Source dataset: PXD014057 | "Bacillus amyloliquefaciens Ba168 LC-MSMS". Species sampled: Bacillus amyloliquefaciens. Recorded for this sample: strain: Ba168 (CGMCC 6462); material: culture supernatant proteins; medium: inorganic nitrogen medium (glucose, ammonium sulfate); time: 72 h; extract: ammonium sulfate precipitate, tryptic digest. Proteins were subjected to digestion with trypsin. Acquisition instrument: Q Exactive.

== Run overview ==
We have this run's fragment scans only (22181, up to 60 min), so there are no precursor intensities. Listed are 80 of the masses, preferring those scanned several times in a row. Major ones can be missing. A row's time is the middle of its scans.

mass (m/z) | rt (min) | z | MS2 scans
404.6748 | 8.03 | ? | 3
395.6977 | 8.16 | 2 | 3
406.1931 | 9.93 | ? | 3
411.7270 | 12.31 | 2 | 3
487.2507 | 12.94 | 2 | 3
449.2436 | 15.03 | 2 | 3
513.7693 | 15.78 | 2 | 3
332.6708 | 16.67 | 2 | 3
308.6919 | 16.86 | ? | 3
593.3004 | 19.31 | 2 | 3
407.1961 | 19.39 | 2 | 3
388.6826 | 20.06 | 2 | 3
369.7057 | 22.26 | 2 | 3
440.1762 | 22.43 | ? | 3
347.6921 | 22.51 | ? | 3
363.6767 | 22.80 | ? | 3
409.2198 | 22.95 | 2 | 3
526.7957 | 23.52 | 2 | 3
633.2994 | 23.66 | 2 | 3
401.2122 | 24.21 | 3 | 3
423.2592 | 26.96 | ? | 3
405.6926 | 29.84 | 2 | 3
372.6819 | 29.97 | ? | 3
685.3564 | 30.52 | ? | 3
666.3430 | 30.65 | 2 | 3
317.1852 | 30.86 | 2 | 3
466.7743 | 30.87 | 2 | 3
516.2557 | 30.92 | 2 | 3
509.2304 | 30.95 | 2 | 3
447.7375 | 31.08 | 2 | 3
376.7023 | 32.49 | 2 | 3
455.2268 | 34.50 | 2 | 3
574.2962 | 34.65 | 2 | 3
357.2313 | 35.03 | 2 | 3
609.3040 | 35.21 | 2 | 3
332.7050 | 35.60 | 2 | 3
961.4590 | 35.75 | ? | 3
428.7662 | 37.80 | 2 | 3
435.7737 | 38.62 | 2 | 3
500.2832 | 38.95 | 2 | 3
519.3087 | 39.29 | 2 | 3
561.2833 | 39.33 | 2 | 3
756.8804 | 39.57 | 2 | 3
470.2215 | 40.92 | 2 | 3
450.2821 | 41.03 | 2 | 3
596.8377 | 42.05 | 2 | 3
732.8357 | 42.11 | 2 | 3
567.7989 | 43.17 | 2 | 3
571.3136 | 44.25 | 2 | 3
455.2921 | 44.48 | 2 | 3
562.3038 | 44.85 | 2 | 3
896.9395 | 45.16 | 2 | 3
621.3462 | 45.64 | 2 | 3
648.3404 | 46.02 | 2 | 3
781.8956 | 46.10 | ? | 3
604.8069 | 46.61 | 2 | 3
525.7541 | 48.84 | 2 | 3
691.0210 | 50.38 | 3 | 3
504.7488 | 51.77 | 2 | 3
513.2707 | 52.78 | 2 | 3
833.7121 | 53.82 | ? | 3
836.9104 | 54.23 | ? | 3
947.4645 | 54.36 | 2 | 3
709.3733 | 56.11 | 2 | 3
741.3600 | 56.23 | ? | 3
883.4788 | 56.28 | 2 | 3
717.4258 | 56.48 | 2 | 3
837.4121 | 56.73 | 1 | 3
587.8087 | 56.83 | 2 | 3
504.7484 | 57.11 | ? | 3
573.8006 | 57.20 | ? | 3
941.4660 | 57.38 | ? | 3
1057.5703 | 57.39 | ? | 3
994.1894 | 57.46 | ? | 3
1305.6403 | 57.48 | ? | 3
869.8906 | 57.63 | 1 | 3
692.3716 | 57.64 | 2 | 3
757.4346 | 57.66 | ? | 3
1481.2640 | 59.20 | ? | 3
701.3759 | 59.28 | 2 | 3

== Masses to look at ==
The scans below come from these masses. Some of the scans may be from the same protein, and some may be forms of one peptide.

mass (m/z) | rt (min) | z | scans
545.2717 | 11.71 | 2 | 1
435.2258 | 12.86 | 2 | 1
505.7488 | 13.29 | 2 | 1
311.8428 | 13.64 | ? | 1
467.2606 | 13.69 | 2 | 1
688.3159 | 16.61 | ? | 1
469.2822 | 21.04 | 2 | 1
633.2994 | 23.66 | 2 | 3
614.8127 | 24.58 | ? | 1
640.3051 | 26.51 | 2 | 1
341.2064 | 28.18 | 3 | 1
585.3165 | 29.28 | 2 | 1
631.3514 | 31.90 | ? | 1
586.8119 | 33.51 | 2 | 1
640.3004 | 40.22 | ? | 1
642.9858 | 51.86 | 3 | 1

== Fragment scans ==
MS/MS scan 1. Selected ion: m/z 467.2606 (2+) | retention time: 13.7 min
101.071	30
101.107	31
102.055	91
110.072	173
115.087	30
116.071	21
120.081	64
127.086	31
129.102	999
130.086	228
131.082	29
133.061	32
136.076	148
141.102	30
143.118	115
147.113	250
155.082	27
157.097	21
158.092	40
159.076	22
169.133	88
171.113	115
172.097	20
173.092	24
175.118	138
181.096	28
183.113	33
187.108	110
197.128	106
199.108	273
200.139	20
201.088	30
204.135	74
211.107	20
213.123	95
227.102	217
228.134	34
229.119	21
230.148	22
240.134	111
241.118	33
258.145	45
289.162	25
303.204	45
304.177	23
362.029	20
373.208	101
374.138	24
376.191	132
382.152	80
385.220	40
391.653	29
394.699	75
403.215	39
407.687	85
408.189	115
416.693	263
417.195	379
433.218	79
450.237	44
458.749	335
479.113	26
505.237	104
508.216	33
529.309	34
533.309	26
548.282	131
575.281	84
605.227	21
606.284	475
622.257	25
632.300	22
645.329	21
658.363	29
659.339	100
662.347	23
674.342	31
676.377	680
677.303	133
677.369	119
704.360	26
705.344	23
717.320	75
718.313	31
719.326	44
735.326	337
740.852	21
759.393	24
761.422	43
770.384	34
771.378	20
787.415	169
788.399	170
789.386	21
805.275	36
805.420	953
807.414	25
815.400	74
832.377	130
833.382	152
Annotated peaks:
147.11	y1
373.21	y3
529.31	y4
676.38	y5
805.42	y6
403.22	y6^2+
258.15	b2
658.36	b5
787.42	b6
129.10	y1-H2O
130.09	y1-NH3
788.40	y6-NH3
394.70	y6-NH3^2+
240.13	b2-H2O
241.12	b2-NH3
770.38	b6-NH3
101.11	a1
230.15	a2
458.75	prec-NH3^2+
433.22	internal-EFR
102.06	immonium E
120.08	immonium F
Ranking:
  KEFRPEK | firm, 99%

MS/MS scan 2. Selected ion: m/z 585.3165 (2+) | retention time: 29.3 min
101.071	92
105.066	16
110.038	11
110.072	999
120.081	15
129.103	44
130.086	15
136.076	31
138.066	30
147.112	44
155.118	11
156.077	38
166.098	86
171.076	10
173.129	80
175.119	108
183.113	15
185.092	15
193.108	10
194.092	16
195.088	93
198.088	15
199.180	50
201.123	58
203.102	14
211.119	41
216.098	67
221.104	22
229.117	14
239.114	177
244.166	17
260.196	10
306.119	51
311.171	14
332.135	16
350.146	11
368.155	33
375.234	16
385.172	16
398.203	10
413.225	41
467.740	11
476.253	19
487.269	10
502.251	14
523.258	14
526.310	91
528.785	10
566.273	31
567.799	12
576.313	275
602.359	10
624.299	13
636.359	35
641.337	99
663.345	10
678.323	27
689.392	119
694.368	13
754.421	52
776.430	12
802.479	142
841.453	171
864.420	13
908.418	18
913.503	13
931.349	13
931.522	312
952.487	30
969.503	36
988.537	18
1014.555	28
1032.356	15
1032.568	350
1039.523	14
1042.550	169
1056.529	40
Annotated peaks:
175.12	y1
375.23	y3
602.36	y5
689.39	y6
802.48	y7
931.52	y8
1032.57	y9
239.11	b2
368.16	b3
398.20	b7^2+
913.50	y8-H2O
1014.56	y9-H2O
221.10	b2-H2O
350.15	b3-H2O
678.32	b6-H2O
864.42	b8-H2O
211.12	a2
576.31	prec-H2O^2+
173.13	internal-IS-CO
183.11	internal-IS-H2O
198.09	internal-SQ-H2O
201.12	internal-IS
216.10	internal-SQ
101.07	immonium Q
110.07	immonium H
Ranking:
  HTEISQVSIR | firm, 99%

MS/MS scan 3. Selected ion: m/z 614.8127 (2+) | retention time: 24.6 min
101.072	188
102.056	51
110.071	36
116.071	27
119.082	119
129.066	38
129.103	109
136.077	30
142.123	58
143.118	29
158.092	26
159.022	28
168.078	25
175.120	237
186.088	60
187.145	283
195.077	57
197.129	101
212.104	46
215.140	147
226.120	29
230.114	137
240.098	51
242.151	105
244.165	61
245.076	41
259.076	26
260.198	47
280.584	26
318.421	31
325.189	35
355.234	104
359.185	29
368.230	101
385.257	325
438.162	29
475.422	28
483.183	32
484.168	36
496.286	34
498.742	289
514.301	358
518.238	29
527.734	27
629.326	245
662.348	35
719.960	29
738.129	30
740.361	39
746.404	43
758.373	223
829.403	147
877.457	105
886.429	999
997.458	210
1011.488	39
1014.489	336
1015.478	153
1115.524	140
Annotated peaks:
175.12	y1
385.26	y3
514.30	y4
629.33	y5
758.37	y6
829.40	y7
886.43	y8
1014.49	y9
1115.52	y10
215.14	b2
158.09	y1-NH3
368.23	y3-NH3
496.29	y4-H2O
740.36	y6-H2O
997.46	y9-NH3
498.74	y9-H2O^2+
197.13	b2-H2O
325.19	b3-H2O
187.15	a2
129.07	internal-GA
186.09	internal-QG
212.10	internal-TQ-H2O
230.11	internal-TQ
245.08	internal-ED
101.07	immonium Q
102.06	immonium E
Ranking:
  ITQGAEDEPIR | firm, 99%

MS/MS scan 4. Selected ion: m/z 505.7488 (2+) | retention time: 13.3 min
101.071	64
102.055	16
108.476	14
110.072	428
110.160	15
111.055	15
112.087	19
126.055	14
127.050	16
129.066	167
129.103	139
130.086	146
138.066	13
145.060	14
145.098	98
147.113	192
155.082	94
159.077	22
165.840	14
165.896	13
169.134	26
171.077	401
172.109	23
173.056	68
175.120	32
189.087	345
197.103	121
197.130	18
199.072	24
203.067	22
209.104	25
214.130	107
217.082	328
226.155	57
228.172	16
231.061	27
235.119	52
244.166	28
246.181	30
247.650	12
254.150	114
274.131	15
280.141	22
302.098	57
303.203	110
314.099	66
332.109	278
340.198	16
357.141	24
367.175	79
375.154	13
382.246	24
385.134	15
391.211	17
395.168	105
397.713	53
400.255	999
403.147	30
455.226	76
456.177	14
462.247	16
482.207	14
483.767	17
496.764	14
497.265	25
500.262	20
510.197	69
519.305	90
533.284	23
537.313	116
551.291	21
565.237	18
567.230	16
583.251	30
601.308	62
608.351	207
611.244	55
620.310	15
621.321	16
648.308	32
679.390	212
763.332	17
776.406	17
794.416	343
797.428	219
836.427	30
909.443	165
Annotated peaks:
147.11	y1
246.18	y2
303.20	y3
400.26	y4
537.31	y5
608.35	y6
679.39	y7
340.20	y7^2+
794.42	y8
397.71	y8^2+
909.44	y9
455.23	y9^2+
217.08	b2
332.11	b3
403.15	b4
611.24	b6
129.10	y1-H2O
130.09	y1-NH3
228.17	y2-H2O
382.25	y4-H2O
776.41	y8-H2O
199.07	b2-H2O
314.10	b3-H2O
385.13	b4-H2O
456.18	b5-H2O
189.09	a2
375.15	a4
583.25	a6
155.08	internal-PG
203.07	internal-DD-CO
209.10	internal-AH
231.06	internal-DD
235.12	internal-HP
254.15	internal-PGV
280.14	internal-AAH
302.10	internal-DDA
391.21	internal-HPGV
395.17	internal-DAAH
110.07	immonium H
Ranking:
  TDDAAHPGVK | firm, 99%

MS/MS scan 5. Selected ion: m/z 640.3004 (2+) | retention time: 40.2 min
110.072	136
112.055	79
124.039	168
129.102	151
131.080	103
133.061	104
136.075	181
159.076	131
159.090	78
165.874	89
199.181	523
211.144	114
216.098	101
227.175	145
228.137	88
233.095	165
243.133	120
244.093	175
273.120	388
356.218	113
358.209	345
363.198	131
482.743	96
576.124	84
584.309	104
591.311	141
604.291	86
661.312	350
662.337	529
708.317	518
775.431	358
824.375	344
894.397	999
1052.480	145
Annotated peaks:
363.20	y3
708.32	y6
894.40	y7
159.08	b2
216.10	b3
273.12	b4
131.08	a2
159.09	immonium W
Ranking:
  SAGGIWTEDTSR | firm, 99%
Another precursor seems to contribute: IIEVYGPESSGK (2+, m/z 639.83): b2 227.18, b3 356.22, y6 604.29, y7 661.31, y8 824.38

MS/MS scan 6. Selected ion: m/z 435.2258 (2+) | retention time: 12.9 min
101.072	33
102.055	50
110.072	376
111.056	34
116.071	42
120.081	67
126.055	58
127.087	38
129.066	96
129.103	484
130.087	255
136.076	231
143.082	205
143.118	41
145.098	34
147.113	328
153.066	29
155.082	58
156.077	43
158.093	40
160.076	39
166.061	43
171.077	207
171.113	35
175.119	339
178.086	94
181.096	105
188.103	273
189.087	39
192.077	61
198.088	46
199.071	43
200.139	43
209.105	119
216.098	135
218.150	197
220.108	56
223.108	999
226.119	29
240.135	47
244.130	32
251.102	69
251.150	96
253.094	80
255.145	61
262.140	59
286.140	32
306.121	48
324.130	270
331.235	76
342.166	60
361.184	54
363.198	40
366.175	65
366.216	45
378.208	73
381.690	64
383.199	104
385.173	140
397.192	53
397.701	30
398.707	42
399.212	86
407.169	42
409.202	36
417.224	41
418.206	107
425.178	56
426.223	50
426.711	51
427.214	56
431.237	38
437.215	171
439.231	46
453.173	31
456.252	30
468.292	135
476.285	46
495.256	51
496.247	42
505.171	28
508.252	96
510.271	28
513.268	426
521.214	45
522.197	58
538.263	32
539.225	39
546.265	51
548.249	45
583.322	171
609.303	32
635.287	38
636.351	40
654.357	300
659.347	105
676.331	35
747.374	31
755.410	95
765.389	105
Annotated peaks:
147.11	y1
218.15	y2
331.24	y3
468.29	y4
583.32	y5
654.36	y6
755.41	y7
378.21	y7^2+
216.10	b2
539.23	b5
129.10	y1-H2O
130.09	y1-NH3
200.14	y2-H2O
636.35	y6-H2O
198.09	b2-H2O
199.07	b2-NH3
521.21	b5-H2O
522.20	b5-NH3
635.29	b6-NH3
188.10	a2
426.22	prec-H2O^2+
426.71	prec-NH3^2+
324.13	internal-ADH
366.18	internal-DHI
425.18	internal-TADH
437.22	internal-ADHI
110.07	immonium H
Ranking:
  NTADHIAK | firm, 99%

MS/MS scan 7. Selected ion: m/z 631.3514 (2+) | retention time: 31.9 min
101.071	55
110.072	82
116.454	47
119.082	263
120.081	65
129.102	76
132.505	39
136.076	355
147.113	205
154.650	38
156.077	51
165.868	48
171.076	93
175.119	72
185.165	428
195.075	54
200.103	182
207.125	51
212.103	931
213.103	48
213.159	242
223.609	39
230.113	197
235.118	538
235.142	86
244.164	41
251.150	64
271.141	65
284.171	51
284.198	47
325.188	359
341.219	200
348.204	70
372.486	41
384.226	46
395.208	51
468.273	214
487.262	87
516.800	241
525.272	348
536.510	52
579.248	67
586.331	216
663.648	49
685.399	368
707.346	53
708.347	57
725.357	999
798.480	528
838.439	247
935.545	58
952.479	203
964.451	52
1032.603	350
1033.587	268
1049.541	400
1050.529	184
Annotated peaks:
175.12	y1
487.26	y5
586.33	y6
685.40	y7
798.48	y8
935.55	y9
468.27	y9^2+
1032.60	y10
516.80	y10^2+
230.11	b2
212.10	b2-H2O
348.20	internal-PHL
101.07	immonium Q
110.07	immonium H
Ranking:
  TQPHLVVGTPGR | firm, 99%

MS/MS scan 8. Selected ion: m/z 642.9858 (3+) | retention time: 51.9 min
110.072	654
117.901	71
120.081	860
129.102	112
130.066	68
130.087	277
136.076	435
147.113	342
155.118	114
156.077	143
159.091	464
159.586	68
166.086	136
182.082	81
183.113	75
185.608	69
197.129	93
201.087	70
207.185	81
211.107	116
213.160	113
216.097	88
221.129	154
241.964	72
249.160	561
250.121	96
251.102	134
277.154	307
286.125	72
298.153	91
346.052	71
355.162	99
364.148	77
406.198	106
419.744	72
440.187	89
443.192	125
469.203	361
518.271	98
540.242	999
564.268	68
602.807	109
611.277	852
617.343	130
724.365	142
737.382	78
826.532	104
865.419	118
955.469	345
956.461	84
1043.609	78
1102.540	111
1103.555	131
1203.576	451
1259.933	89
Annotated peaks: -
Ranking: no reliable match

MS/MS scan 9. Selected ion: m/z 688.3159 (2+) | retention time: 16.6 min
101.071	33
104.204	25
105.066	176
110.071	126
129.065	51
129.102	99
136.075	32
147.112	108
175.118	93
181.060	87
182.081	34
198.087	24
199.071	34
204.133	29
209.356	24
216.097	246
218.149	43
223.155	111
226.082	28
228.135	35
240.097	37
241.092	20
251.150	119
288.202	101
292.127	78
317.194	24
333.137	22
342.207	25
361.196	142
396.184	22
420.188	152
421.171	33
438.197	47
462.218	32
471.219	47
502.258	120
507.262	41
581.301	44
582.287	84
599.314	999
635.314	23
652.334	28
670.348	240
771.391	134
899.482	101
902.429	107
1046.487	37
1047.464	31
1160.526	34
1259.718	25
Annotated peaks:
147.11	y1
204.13	y2
502.26	y5
599.31	y6
670.35	y7
771.39	y8
902.43	y9
1046.49	y11
1160.53	y12
216.10	b2
129.10	y1-H2O
581.30	y6-H2O
582.29	y6-NH3
652.33	y7-H2O
198.09	b2-H2O
199.07	b2-NH3
396.18	internal-PPSN
101.07	immonium Q
Ranking:
  SQNGSMTAPPSNGK | firm, 99%

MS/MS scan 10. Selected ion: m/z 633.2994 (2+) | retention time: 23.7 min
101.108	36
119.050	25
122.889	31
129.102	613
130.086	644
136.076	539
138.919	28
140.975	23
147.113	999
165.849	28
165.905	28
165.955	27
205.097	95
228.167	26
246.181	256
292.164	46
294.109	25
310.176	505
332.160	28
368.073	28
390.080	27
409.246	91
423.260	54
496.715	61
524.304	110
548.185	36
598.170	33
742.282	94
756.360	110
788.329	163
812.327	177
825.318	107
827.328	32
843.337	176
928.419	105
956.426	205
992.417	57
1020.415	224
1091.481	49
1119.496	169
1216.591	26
Annotated peaks: -
Ranking: no peptide assigned

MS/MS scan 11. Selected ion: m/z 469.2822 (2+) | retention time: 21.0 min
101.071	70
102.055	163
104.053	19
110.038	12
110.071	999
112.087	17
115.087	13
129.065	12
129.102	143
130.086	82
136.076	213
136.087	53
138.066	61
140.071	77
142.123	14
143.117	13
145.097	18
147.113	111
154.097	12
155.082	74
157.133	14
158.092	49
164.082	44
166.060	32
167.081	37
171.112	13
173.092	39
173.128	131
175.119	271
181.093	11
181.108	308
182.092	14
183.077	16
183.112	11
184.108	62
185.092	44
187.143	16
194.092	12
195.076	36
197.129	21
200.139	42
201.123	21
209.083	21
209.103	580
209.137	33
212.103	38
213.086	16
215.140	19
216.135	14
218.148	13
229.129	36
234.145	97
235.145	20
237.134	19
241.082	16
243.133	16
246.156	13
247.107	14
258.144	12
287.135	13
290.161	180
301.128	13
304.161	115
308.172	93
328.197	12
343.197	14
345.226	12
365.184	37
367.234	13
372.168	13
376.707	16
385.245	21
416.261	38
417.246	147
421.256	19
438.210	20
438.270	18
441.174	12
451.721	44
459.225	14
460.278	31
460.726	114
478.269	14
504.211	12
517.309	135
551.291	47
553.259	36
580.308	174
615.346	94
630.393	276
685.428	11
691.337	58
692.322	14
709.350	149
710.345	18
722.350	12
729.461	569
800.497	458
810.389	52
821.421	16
Annotated peaks:
175.12	y1
246.16	y2
345.23	y3
416.26	y4
517.31	y5
630.39	y6
729.46	y7
800.50	y8
209.10	b2
308.17	b3
421.26	b4
158.09	y1-NH3
229.13	y2-NH3
328.20	y3-NH3
290.16	b3-H2O
181.11	a2
460.28	prec-H2O^2+
143.12	internal-AV-CO
145.10	internal-TA-CO
155.08	internal-TA-H2O
171.11	internal-AV
173.09	internal-TA
187.14	internal-IT-CO
197.13	internal-IT-H2O
215.14	internal-IT
343.20	internal-TAVA
385.25	internal-AVIT
110.07	immonium H
112.09	immonium R-NH3
Ranking:
  HAVITAVAR | firm, 99%

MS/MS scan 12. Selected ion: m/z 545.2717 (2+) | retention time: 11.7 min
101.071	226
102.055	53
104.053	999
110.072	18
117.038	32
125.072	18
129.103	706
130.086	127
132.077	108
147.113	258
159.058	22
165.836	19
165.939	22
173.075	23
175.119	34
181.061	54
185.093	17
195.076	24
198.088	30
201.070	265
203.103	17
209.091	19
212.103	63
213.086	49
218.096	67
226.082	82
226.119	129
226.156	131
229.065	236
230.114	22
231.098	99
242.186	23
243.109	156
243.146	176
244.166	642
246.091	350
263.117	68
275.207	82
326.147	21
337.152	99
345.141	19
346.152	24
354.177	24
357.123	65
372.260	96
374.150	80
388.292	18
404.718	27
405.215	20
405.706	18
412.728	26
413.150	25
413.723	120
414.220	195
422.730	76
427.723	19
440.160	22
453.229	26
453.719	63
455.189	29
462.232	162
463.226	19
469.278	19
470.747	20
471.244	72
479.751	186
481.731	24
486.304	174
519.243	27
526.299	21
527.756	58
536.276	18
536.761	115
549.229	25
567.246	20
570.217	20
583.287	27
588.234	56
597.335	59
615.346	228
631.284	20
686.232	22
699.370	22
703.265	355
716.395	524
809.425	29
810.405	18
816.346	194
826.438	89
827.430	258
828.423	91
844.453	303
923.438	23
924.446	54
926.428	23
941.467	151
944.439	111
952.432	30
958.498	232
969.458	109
Annotated peaks:
147.11	y1
244.17	y2
372.26	y3
486.30	y4
615.35	y5
716.40	y6
844.45	y7
422.73	y7^2+
958.50	y8
479.75	y8^2+
246.09	b2
374.15	b3
129.10	y1-H2O
130.09	y1-NH3
226.16	y2-H2O
469.28	y4-NH3
597.34	y5-H2O
699.37	y6-NH3
826.44	y7-H2O
827.43	y7-NH3
413.72	y7-H2O^2+
414.22	y7-NH3^2+
941.47	y8-NH3
470.75	y8-H2O^2+
471.24	y8-NH3^2+
229.07	b2-NH3
357.12	b3-NH3
218.10	a2
346.15	a3
536.76	prec-NH3^2+
203.10	internal-TE-CO
212.10	internal-QT-H2O
213.09	internal-TE-H2O
230.11	internal-QT
231.10	internal-TE
243.11	internal-NQ
243.15	internal-NK
345.14	internal-TEN
101.07	immonium Q
102.06	immonium E
104.05	immonium M
Ranking:
  MNQTENKPK | firm, 99%

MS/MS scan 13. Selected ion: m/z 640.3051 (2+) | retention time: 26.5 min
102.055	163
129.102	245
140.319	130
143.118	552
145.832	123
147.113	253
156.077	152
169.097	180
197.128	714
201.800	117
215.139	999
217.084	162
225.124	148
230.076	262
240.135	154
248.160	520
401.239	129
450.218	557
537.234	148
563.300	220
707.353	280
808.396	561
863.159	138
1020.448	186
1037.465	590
Annotated peaks:
147.11	y1
248.16	y2
450.22	y4
563.30	y5
707.35	y7
808.40	y8
1037.47	y10
129.10	y1-H2O
1020.45	y10-NH3
225.12	b2-H2O
102.06	a1
215.14	a2
230.08	internal-DN
Ranking:
  ELDNTGSLSDTK | firm, 99%

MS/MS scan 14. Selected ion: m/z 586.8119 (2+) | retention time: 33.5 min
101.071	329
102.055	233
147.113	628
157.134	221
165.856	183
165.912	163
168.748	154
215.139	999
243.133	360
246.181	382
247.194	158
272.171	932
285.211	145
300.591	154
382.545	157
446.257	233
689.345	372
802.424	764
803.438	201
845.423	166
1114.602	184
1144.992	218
Annotated peaks:
147.11	y1
246.18	y2
446.26	y4
689.35	y6
802.42	y7
243.13	b2
215.14	a2
101.07	immonium Q
102.06	immonium E
Ranking:
  LEQLNEAEVK | firm, 99%

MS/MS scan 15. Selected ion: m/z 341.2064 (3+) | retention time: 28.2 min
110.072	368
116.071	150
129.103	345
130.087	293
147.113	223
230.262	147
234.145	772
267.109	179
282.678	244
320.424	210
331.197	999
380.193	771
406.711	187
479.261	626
Annotated peaks:
147.11	y1
234.15	y2
331.20	y3
380.19	b3
479.26	b4
129.10	y1-H2O
130.09	y1-NH3
267.11	internal-EH
110.07	immonium H
Ranking:
  IEHVLVPSK | firm, 99%

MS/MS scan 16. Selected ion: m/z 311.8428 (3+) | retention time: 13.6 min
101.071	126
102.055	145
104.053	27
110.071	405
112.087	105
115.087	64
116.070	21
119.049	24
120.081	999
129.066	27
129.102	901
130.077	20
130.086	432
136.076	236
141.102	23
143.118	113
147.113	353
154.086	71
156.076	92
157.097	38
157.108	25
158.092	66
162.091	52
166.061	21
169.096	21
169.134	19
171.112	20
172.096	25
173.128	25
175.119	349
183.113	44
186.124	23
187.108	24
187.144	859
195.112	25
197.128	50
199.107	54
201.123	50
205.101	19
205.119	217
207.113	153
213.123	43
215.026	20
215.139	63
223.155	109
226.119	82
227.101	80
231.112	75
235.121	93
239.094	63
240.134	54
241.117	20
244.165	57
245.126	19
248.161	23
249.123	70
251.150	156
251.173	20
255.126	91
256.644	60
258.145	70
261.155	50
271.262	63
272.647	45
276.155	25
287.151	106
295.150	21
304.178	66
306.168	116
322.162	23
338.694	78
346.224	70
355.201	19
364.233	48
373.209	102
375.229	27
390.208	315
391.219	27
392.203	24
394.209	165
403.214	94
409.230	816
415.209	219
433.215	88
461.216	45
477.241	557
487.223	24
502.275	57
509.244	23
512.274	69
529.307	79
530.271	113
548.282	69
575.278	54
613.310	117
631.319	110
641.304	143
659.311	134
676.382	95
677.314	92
The same neutral mass as scan 1, at another charge and at about the same time. The peaks in common include that scan's b2, y1, y3, y4, y5 and y6^2+.
Annotated peaks:
147.11	y1
276.16	y2
373.21	y3
187.11	y3^2+
529.31	y4
676.38	y5
338.69	y5^2+
403.21	y6^2+
258.15	b2
394.21	b6^2+
129.10	y1-H2O
130.09	y1-NH3
355.20	y3-H2O
256.64	y4-NH3^2+
240.13	b2-H2O
241.12	b2-NH3
272.65	b4-NH3^2+
306.17	prec-NH3^3+
530.27	internal-EFRP
102.06	immonium E
112.09	immonium R-NH3
120.08	immonium F
Ranking:
  KEFRPEK | firm, 99%

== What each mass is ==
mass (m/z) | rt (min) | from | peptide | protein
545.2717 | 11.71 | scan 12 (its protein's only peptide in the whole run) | MNQTENKPK | DUF420 domain-containing protein (A0AAP7N8T5) (rests on one peptide)
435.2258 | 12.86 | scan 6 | NTADHIAK | cshB
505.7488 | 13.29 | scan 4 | TDDAAHPGVK | sat
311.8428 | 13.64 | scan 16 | KEFRPEK | Repressor (A0AAP7NAS1)
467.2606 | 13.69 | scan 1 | KEFRPEK | Repressor (A0AAP7NAS1)
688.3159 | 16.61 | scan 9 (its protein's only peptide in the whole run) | SQNGSMTAPPSNGK | Glycosyltransferase family 39 protein (A0AAP4DI73) (rests on one peptide)
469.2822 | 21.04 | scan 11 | HAVITAVAR | lipA
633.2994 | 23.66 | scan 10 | unknown | -
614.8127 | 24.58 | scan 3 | ITQGAEDEPIR | cshB
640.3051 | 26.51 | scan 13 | ELDNTGSLSDTK | Repressor (A0AAP7NAS1)
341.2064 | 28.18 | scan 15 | IEHVLVPSK | cshB
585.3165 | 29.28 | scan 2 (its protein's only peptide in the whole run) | HTEISQVSIR | Response regulator (A0A9Q3LJQ6) (rests on one peptide)
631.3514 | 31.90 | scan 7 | TQPHLVVGTPGR | cshB
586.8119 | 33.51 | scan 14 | LEQLNEAEVK | Repressor (A0AAP7NAS1)
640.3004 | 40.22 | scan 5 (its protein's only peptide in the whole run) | SAGGIWTEDTSR | cobB (rests on one peptide)
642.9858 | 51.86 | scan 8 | unknown | -

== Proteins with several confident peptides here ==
- Scans 1, 13, 14 and 16: 3 peptides of Repressor (BKP66_02380, A0AAP7NAS1). These scans cover residues 12-21 and 39-57 of its 198 residues.
- Scans 3, 6, 7 and 15: 4 peptides of DEAD-box ATP-dependent RNA helicase CshB (cshB, A0AAP7N5Q8). These scans cover residues 95-105, 124-135, 220-228 and 256-263 of its 438 residues.